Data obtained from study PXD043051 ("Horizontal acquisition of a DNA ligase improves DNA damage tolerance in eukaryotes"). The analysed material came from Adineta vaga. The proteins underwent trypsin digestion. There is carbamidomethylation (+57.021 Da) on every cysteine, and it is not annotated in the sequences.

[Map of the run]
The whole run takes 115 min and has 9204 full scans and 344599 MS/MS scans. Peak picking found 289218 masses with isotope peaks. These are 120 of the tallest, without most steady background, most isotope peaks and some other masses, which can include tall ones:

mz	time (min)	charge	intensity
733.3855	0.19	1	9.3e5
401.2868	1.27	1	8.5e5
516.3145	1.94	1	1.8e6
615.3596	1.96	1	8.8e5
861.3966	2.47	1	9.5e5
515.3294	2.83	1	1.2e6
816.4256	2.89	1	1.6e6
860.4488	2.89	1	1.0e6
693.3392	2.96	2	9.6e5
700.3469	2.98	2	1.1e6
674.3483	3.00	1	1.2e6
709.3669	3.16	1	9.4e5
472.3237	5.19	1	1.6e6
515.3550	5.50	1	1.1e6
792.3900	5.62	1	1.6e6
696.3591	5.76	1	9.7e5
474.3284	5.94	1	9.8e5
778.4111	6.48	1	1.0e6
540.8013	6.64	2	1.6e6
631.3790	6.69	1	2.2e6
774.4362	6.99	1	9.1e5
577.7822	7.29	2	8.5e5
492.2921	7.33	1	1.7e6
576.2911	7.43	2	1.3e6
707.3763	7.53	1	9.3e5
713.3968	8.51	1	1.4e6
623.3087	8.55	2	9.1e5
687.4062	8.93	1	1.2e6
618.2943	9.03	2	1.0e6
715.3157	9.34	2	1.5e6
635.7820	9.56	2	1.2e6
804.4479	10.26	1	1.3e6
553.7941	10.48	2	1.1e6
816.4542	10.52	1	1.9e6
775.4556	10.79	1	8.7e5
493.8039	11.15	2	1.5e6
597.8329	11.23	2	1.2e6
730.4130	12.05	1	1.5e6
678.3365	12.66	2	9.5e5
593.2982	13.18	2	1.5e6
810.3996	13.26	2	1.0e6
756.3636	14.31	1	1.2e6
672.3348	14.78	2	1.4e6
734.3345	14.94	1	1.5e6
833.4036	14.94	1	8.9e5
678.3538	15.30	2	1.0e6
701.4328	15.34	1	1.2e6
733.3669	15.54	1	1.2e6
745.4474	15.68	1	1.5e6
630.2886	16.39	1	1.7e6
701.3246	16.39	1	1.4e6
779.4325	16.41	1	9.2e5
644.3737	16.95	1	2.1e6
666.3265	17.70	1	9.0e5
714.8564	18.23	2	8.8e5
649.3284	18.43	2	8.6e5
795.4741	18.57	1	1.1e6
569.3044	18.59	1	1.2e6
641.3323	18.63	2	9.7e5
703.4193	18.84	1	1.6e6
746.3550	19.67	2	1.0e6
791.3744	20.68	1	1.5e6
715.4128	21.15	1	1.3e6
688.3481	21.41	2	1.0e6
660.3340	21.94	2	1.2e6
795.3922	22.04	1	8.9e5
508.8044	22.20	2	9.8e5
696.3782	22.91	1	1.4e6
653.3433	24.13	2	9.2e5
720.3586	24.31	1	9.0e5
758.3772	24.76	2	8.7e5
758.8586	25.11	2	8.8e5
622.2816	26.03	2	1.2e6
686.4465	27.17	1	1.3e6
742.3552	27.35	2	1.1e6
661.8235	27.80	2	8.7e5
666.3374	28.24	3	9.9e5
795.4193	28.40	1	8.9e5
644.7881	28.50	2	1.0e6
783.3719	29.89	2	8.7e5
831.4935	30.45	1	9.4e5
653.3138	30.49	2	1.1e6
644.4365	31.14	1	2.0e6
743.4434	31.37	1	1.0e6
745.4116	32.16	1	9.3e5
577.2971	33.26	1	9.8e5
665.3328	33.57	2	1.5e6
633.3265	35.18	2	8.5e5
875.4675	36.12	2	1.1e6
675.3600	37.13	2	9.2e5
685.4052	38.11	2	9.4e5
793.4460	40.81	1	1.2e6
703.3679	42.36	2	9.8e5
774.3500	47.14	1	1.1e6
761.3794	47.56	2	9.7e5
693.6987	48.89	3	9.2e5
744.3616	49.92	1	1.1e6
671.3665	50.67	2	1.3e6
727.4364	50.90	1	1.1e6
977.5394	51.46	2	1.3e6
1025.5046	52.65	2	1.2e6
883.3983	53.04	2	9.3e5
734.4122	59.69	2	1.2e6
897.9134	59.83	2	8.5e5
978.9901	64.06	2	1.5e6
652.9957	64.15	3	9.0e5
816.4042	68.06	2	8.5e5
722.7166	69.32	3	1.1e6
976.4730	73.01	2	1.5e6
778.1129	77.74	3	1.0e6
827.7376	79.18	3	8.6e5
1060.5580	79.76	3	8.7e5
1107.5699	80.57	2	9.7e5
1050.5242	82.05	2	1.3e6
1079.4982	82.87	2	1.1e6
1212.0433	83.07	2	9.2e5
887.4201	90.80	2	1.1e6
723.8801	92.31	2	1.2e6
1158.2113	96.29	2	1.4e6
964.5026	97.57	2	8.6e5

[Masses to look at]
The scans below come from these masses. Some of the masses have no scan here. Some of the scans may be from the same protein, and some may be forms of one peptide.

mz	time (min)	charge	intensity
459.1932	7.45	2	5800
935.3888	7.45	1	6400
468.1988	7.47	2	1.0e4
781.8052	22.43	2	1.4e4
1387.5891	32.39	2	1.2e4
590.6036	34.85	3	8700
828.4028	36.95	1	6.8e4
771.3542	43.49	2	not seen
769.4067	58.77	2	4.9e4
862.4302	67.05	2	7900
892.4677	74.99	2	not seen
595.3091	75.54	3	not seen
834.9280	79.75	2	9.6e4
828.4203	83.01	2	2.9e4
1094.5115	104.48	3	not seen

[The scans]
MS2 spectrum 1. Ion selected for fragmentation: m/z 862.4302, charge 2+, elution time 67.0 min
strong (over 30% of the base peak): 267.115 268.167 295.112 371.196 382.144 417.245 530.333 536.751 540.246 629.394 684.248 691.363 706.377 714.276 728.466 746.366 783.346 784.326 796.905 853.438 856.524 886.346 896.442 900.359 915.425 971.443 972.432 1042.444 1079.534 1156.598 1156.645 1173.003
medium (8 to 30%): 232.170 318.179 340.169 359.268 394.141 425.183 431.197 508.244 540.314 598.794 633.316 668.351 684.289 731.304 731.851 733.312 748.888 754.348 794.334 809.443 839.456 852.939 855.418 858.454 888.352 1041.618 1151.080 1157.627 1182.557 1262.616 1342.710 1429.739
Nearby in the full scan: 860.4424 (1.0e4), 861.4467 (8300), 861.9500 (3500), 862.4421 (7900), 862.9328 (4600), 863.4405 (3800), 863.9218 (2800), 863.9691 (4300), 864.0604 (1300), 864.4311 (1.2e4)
Suggested sequence: MYSWDNAQVVLVGNK
Match probability: 99%
Source protein: Ras-related protein Rab-3 (EDS130_LOCUS4452, A0A813SCI2, Adineta ricciae)
Fragment ions: 267.115 is a2+; 295.112 is b2+; 318.179 is y3+; 382.144 is b3+; 417.245 is y4+; 530.333 is y5+; 629.394 is y6+; 706.377 is y13-H2O++; 728.466 is y7+; 796.905 is y14++; 853.438 is p-H2O++; 856.524 is y8+; 1041.618 is y10+; 1156.645 is y11+; 1342.710 is y12+; 1429.739 is y13+

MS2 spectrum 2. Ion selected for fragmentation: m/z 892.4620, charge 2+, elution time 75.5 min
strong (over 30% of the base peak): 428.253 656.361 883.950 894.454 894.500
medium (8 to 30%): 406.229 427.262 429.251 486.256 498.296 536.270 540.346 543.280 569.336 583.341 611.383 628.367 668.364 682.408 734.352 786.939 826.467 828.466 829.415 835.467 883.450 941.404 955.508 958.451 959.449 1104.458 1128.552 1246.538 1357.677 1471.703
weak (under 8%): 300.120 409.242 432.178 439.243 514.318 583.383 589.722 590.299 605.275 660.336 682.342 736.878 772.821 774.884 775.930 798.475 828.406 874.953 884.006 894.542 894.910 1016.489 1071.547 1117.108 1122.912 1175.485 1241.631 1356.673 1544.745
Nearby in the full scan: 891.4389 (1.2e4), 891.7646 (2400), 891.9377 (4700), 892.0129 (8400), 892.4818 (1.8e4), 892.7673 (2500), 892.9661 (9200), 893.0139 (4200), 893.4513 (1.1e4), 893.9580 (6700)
Suggested sequence: KLADDLGLEFFETSAK
Match probability: 99%
Source protein: a variant or close relative of Ras-related protein Rab-3 (EDS130_LOCUS4452, A0A813SCI2, Adineta ricciae)
Fragment ions: 406.229 is y4+; 428.253 is b4+; 536.270 is y9++; 543.280 is b5+; 628.367 is a6+; 656.361 is b6+; 682.342 is y6+; 774.884 is b14-H2O++; 798.475 is a8+; 826.467 is b8+; 828.406 is y15++; 829.415 is y7+; 883.450 is p-H2O++; 883.950 is p-NH3++; 955.508 is b9+; 958.451 is y8+; 959.449 is y8+ isotope; 1071.547 is y9+; 1128.552 is y10+; 1241.631 is y11+; 1356.673 is y12+; 1357.677 is y12+ isotope; 1471.703 is y13+

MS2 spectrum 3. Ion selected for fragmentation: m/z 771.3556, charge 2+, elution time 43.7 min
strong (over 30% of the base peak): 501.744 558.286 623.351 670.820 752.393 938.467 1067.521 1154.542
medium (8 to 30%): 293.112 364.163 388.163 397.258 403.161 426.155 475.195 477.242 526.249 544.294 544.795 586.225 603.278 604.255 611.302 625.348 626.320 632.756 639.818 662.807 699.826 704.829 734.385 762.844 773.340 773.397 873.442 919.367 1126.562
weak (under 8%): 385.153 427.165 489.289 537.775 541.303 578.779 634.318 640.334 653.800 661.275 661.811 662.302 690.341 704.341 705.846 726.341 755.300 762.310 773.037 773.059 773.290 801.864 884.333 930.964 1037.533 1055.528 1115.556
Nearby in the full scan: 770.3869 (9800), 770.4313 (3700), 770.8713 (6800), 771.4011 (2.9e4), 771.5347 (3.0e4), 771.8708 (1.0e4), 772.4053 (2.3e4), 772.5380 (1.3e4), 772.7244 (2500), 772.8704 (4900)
Suggested sequence: none found

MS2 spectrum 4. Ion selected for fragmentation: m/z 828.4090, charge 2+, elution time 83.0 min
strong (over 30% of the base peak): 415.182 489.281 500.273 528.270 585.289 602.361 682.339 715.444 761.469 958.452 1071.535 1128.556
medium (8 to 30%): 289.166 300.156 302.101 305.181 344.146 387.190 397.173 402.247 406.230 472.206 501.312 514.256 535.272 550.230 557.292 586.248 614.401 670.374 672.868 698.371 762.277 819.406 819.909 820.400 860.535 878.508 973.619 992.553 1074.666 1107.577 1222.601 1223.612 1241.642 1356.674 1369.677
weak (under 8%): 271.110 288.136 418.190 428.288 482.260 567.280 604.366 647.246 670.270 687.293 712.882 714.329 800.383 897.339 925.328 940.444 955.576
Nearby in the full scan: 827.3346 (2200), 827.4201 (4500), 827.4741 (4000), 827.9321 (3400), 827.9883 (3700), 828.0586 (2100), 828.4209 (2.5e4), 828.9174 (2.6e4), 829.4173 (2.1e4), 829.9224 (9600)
Against scan 2, this peptide measures about 128.11 Da lighter. Shared peaks include scan 2's y4+, y6+, y8+, y9+, y10+, y11+ and y12+. Shifted by that mass: that scan's b4+ to 300.156 (b3+ here), b5+ to 415.182 (b4+ here), b8+ to 698.371 (b7+ here).
Suggested sequence: LADDLGLEFFETSAK
Match probability: 99%
Source protein: a variant or close relative of Ras-related protein Rab-3 (EDS130_LOCUS4452, A0A813SCI2, Adineta ricciae)
Fragment ions: 300.156 is b3+; 302.101 is int. ADD; 305.181 is y3+; 344.146 is int. DDL; 387.190 is a4+; 397.173 is b4-H2O+; 406.230 is y4+; 415.182 is b4+; 500.273 is a5+; 528.270 is b5+; 535.272 is y5+; 557.292 is a6+; 567.280 is b6-H2O+; 585.289 is b6+; 670.374 is a7+; 682.339 is y6+; 698.371 is b7+; 819.406 is p-H2O++; 819.909 is p-H2O++ isotope; 940.444 is y8-H2O+; 958.452 is y8+; 1071.535 is y9+; 1128.556 is y10+; 1241.642 is y11+; 1356.674 is y12+

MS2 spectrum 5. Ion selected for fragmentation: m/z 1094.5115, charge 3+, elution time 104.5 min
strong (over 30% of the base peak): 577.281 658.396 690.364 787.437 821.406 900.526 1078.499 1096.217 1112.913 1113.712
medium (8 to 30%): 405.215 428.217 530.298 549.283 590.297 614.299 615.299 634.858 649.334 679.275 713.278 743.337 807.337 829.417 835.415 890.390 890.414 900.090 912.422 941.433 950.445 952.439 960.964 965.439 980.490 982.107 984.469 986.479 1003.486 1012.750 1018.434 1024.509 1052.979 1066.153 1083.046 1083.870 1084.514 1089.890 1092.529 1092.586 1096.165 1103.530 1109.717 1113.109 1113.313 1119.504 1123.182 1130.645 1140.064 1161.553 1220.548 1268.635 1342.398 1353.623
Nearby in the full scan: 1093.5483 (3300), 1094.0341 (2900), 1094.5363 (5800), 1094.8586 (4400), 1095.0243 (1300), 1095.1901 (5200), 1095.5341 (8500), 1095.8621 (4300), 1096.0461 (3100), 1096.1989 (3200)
Suggested sequence: GAMGFILMYDITNEESFNAVQDWCTQIK
Match probability: 90%
Source protein: Ras-related protein Rab-3 (EDS130_LOCUS4452, A0A813SCI2, Adineta ricciae)
Fragment ions: 549.283 is a6+; 577.281 is b6+; 649.334 is y5+; 690.364 is b7+; 821.406 is b8+; 835.415 is y6+; 950.445 is y7+; 984.469 is b9+; 1078.499 is y8+

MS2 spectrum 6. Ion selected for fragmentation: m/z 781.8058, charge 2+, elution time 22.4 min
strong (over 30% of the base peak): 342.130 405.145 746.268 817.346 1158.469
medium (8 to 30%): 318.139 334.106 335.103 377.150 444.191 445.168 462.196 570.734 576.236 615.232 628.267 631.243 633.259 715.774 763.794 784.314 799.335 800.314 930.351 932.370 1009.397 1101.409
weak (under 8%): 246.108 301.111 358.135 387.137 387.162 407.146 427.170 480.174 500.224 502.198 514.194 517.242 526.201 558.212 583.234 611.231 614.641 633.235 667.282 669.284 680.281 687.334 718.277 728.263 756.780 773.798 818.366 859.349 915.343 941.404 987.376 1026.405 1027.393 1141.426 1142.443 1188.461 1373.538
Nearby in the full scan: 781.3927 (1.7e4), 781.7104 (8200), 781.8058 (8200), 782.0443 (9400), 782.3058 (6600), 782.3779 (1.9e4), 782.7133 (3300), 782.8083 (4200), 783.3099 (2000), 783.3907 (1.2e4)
Suggested sequence: MSDAPEDPSGNSGQGN
Match probability: 99%
Source protein: Ras-related protein Rab-3 (EDS130_LOCUS4452, A0A813SCI2, Adineta ricciae)
Fragment ions: 301.111 is y3-NH3+; 318.139 is y3+; 334.106 is b3+; 342.130 is int. PED; 358.135 is y4-NH3+; 377.150 is a4+; 387.137 is b4-H2O+; 387.162 is int. NSGQ; 405.145 is b4+; 444.191 is y5-H2O+; 445.168 is y5-NH3+; 462.196 is y5+; 502.198 is b5+; 576.236 is y6+; 583.234 is int. PEDPSG; 631.243 is b6+; 633.259 is y7+; 718.277 is a7+; 728.263 is b7-H2O+; 746.268 is b7+; 799.335 is y9-H2O+; 800.314 is y9-NH3+; 817.346 is y9+; 915.343 is y10-NH3+; 930.351 is b9+; 932.370 is y10+; 987.376 is b10+; 1101.409 is b11+; 1141.426 is y12-NH3+; 1158.469 is y12+; 1188.461 is b12+; 1373.538 is b14+

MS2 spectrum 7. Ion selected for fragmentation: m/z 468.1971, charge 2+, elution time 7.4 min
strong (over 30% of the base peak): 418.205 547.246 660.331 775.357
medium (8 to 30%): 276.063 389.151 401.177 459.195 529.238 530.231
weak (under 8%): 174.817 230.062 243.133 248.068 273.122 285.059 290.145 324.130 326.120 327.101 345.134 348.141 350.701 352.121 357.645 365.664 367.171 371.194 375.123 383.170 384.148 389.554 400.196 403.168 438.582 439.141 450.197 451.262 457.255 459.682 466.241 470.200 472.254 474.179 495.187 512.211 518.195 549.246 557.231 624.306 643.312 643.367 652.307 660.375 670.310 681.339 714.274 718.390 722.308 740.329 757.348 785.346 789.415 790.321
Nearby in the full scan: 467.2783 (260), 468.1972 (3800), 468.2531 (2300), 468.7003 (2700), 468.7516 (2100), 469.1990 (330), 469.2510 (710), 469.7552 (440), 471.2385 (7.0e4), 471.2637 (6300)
Suggested sequence: CDLEQDR
Match probability: 99%
Source protein: Ras-related protein Rab-3 (EDS130_LOCUS4452, A0A813SCI2, Adineta ricciae)
Fragment ions: 243.133 is int. LE; 248.068 is a2+; 273.122 is y2-NH3+; 276.063 is b2+; 290.145 is y2+; 371.194 is int. LEQ; 389.151 is b3+; 400.196 is y3-H2O+; 401.177 is y3-NH3+; 418.205 is y3+; 459.195 is p-H2O++; 459.682 is p-NH3++; 518.195 is b4+; 529.238 is y4-H2O+; 547.246 is y4+; 660.331 is y5+; 757.348 is y6-H2O+; 775.357 is y6+

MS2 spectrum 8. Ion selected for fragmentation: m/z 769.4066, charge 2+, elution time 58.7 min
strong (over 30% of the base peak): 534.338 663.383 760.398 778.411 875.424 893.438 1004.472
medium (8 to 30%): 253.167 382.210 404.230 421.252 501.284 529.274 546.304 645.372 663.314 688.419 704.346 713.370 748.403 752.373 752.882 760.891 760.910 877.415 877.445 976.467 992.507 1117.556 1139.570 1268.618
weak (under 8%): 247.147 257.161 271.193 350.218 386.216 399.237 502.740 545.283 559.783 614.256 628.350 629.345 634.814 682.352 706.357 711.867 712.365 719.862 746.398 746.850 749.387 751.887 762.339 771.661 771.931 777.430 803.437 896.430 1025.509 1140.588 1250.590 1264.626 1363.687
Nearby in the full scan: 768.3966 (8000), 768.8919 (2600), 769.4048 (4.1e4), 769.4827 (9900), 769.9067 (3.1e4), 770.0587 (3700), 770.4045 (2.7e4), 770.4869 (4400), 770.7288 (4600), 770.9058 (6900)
Suggested sequence: no confident match

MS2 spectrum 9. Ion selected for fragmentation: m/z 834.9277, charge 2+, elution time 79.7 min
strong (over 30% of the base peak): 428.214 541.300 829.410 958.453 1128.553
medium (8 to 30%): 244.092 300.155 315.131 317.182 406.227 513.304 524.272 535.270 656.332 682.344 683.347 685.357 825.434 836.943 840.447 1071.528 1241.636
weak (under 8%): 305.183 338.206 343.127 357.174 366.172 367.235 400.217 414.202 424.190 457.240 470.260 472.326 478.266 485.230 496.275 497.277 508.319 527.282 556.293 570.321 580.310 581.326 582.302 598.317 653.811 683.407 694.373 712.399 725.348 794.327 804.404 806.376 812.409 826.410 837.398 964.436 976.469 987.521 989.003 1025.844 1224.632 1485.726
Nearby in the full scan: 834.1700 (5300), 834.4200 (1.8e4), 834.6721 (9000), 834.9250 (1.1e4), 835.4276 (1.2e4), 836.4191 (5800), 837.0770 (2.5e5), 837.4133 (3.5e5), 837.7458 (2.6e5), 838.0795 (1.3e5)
Suggested sequence: LADQLGLEFFETSAK
Match probability: 99%
Source protein: Ras-related protein Rab-3 (EDS130_LOCUS4452, A0A813SCI2, Adineta ricciae)
Fragment ions: 244.092 is int. DQ; 300.155 is b3+; 305.183 is y3+; 315.131 is int. ADQ; 357.174 is int. DQL; 400.217 is a4+; 406.227 is y4+; 414.202 is int. DQLG; 424.190 is int. EFF; 428.214 is b4+; 513.304 is a5+; 524.272 is b5-NH3+; 535.270 is y5+; 541.300 is b5+; 580.310 is b6-H2O+; 598.317 is b6+; 682.344 is y6+; 685.357 is y12++; 694.373 is b7-NH3+; 826.410 is p-NH3++; 829.410 is y7+; 840.447 is b8+; 958.453 is y8+; 987.521 is b9+; 1071.528 is y9+; 1128.553 is y10+; 1224.632 is y11-NH3+; 1241.636 is y11+

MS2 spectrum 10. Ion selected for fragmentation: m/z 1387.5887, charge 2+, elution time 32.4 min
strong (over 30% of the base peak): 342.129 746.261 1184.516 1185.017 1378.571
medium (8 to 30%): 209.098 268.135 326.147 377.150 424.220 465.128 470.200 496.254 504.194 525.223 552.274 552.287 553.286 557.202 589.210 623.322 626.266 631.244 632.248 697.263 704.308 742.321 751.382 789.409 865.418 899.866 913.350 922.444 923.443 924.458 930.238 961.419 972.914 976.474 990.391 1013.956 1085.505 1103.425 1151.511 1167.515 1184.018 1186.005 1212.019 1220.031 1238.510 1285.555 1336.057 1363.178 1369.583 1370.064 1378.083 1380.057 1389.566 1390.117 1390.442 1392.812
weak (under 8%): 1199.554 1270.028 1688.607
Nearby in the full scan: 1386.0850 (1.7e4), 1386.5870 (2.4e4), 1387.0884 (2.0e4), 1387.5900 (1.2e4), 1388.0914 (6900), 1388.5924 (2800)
Suggested sequence: MSDAPEDPSGNSGQGNAAYSSQAGAYNK
Match probability: 60%
Source protein: Ras-related protein Rab-3 (EDS130_LOCUS4452, A0A813SCI2, Adineta ricciae), if the peptide is right
Fragment ions: 342.129 is int. PED; 424.220 is y3+; 552.274 is y5+; 623.322 is y6+; 631.244 is b6+; 746.261 is b7+; 751.382 is y7+; 1212.019 is y25-H2O++; 1270.028 is y26-NH3++; 1378.571 is p-H2O++

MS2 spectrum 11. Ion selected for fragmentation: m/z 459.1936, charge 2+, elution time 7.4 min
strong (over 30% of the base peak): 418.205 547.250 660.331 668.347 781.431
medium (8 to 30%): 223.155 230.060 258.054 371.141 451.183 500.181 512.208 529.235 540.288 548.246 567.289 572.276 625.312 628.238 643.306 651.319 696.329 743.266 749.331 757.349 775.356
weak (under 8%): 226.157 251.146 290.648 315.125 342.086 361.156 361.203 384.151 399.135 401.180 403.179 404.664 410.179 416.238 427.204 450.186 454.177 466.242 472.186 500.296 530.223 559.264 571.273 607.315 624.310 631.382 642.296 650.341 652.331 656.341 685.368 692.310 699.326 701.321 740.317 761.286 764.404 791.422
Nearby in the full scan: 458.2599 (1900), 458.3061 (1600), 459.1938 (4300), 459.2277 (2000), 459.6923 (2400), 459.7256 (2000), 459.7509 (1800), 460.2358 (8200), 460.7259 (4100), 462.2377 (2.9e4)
Relative to scan 7, this peptide measures about 18.01 Da lighter. Recurring here: that scan's y3+, y4+ and y5+. Moved by the same mass: that scan's b2+ to 258.054, b3+ to 371.141, b4+ to 500.181, y6+ to 757.349.
Suggested sequence: CD(-18.01)LEQDR
Match probability: 90%
Source protein: Ras-related protein Rab-3 (EDS130_LOCUS4452, A0A813SCI2, Adineta ricciae)
Fragment ions: 230.060 is a2+; 258.054 is b2+; 371.141 is b3+; 401.180 is y3-NH3+; 418.205 is y3+; 450.186 is p-H2O++; 472.186 is a4+; 500.181 is b4+; 529.235 is y4-H2O+; 530.223 is y4-NH3+; 547.250 is y4+; 628.238 is b5+; 643.306 is y5-NH3+; 660.331 is y5+; 740.317 is y6-NH3+; 743.266 is b6+; 757.349 is y6+

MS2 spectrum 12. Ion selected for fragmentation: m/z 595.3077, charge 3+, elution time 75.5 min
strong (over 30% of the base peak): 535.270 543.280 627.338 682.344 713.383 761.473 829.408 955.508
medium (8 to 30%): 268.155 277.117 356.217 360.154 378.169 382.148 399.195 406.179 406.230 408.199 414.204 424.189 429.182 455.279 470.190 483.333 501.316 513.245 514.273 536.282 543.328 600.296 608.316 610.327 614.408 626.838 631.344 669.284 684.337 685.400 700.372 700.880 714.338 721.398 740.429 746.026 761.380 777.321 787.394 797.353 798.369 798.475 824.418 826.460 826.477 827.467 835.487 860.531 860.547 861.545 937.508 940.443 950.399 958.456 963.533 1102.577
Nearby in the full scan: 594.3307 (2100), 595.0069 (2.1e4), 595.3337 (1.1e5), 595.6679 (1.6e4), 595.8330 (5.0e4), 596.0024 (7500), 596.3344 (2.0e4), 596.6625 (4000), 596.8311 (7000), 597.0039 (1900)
The same neutral mass as scan 2, at another charge and at about the same time. Recurring here: scan 2's b5+, b8+, b9+, y4+, y6+, y7+, y8+ and y9++.
Suggested sequence: KLADDLGLEFFETSAK
Match probability: 90%
Source protein: a variant or close relative of Ras-related protein Rab-3 (EDS130_LOCUS4452, A0A813SCI2, Adineta ricciae)
Fragment ions: 277.117 is int. EF; 360.154 is int. FET-H2O; 378.169 is int. FET; 406.179 is int. EFF-H2O; 406.230 is y4+; 424.189 is int. EFF; 535.270 is y5+; 536.282 is y9++; 543.280 is b5+; 682.344 is y6+; 713.383 is b7+; 798.475 is a8+; 826.460 is b8+; 829.408 is y7+; 937.508 is b9-H2O+; 940.443 is y8-H2O+; 955.508 is b9+; 958.456 is y8+; 1102.577 is b10+

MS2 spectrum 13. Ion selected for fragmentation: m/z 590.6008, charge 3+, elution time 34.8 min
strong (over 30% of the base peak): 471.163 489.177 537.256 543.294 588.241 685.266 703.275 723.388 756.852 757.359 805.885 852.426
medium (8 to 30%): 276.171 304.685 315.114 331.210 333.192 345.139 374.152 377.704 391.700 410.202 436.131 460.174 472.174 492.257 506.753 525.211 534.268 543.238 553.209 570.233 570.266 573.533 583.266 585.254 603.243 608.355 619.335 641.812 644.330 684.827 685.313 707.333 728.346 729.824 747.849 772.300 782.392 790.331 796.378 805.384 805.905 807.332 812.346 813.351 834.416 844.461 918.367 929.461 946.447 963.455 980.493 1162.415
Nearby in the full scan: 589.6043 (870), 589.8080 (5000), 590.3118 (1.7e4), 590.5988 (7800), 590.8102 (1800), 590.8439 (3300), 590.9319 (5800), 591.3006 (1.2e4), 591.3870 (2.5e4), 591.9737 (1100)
Suggested sequence: none found

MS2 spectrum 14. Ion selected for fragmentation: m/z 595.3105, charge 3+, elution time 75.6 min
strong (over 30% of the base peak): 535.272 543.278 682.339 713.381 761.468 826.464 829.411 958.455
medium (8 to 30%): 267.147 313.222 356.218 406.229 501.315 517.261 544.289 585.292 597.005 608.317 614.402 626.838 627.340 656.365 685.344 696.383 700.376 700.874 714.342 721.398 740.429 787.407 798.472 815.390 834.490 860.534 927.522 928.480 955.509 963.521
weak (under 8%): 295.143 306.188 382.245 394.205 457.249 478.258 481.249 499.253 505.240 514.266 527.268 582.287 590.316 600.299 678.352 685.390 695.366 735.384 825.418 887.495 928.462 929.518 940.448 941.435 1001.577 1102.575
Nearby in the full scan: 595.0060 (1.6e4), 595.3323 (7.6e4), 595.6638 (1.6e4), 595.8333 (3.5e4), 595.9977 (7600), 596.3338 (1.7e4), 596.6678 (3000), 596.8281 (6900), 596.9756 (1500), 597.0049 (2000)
Same neutral mass as scan 2, in a different charge state and at about the same time. Recurring here: scan 2's b5+, b6+, b8+, b9+, y4+, y6+, y7+ and y8+.
Suggested sequence: KLADDLGLEFFETSAK
Match probability: 99%
Source protein: a variant or close relative of Ras-related protein Rab-3 (EDS130_LOCUS4452, A0A813SCI2, Adineta ricciae)
Fragment ions: 267.147 is int. FF-CO; 295.143 is int. FF; 313.222 is b3+; 406.229 is y4+; 478.258 is b9++; 517.261 is y5-H2O+; 527.268 is y9-H2O++; 535.272 is y5+; 543.278 is b5+; 656.365 is b6+; 682.339 is y6+; 685.390 is a7+; 695.366 is b7-H2O+; 713.381 is b7+; 798.472 is a8+; 826.464 is b8+; 829.411 is y7+; 940.448 is y8-H2O+; 941.435 is y8-NH3+; 955.509 is b9+; 958.455 is y8+; 1102.575 is b10+

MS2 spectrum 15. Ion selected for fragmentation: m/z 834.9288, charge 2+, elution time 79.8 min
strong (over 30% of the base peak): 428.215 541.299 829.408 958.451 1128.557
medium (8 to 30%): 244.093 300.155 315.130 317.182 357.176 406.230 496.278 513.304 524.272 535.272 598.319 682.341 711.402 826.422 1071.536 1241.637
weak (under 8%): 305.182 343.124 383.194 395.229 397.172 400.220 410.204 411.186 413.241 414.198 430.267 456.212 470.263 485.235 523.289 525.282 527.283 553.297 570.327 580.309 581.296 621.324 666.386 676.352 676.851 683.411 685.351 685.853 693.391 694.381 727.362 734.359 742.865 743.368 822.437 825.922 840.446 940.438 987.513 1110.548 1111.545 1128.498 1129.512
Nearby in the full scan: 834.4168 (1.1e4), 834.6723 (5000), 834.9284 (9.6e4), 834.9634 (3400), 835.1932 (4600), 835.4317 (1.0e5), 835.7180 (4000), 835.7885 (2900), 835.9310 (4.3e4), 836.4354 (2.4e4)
The same precursor as scan 9 and at about the same time. The peaks in common include that scan's y5+, y6+, y7+, y8+, y9+, y10+, y11+ and y12++.
Suggested sequence: LADQLGLEFFETSAK
Match probability: 99%
Source protein: Ras-related protein Rab-3 (EDS130_LOCUS4452, A0A813SCI2, Adineta ricciae)
Fragment ions: 244.093 is int. DQ; 300.155 is b3+; 305.182 is y3+; 315.130 is int. ADQ; 357.176 is int. DQL; 400.220 is a4+; 406.230 is y4+; 410.204 is b4-H2O+; 411.186 is b4-NH3+; 413.241 is int. LGLE; 414.198 is int. DQLG; 428.215 is b4+; 513.304 is a5+; 523.289 is b5-H2O+; 524.272 is b5-NH3+; 535.272 is y5+; 541.299 is b5+; 570.327 is a6+; 580.309 is b6-H2O+; 581.296 is b6-NH3+; 598.319 is b6+; 621.324 is y11++; 676.352 is y12-H2O++; 676.851 is y12-H2O++ isotope; 682.341 is y6+; 683.411 is a7+; 685.351 is y12++; 685.853 is y12++ isotope; 693.391 is b7-H2O+; 694.381 is b7-NH3+; 711.402 is b7+; 734.359 is y13-NH3++; 742.865 is y13++; 743.368 is y13++ isotope; 822.437 is b8-H2O+; 825.922 is p-H2O++; 826.422 is p-H2O++ isotope; 829.408 is y7+; 840.446 is b8+; 940.438 is y8-H2O+; 958.451 is y8+; 987.513 is b9+; 1071.536 is y9+; 1110.548 is y10-H2O+; 1111.545 is y10-H2O+ isotope; 1128.557 is y10+; 1241.637 is y11+

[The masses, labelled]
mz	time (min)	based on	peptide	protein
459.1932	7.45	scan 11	CD(-18.01)LEQDR	Ras-related protein Rab-3 (A0A813SCI2)
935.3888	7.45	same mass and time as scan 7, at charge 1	CDLEQDR	Ras-related protein Rab-3 (A0A813SCI2)
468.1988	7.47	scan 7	CDLEQDR	Ras-related protein Rab-3 (A0A813SCI2)
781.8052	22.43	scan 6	MSDAPEDPSGNSGQGN	Ras-related protein Rab-3 (A0A813SCI2)
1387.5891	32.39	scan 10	MSDAPEDPSGNSGQGNAAYSSQAGAYNK (uncertain)	Ras-related protein Rab-3 (A0A813SCI2), if the peptide is right
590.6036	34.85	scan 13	no label	-
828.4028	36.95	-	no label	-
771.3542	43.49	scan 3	no label	-
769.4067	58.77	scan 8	no label	-
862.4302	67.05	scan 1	MYSWDNAQVVLVGNK	Ras-related protein Rab-3 (A0A813SCI2)
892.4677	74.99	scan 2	KLADDLGLEFFETSAK	a variant or close relative of Ras-related protein Rab-3 (A0A813SCI2)
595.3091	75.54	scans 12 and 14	KLADDLGLEFFETSAK	a variant or close relative of Ras-related protein Rab-3 (A0A813SCI2)
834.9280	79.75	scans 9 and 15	LADQLGLEFFETSAK	Ras-related protein Rab-3 (A0A813SCI2)
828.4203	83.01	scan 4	LADDLGLEFFETSAK	a variant or close relative of Ras-related protein Rab-3 (A0A813SCI2)
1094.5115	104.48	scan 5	GAMGFILMYDITNEESFNAVQDWCTQIK	Ras-related protein Rab-3 (A0A813SCI2)

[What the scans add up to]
- Scans 1, 2, 4, 5, 6, 7, 9, 11, 12, 14 and 15: 7 peptides of Ras-related protein Rab-3 (EDS130_LOCUS4452, A0A813SCI2, Adineta ricciae) or of its close relatives. Scan 10 may belong here too.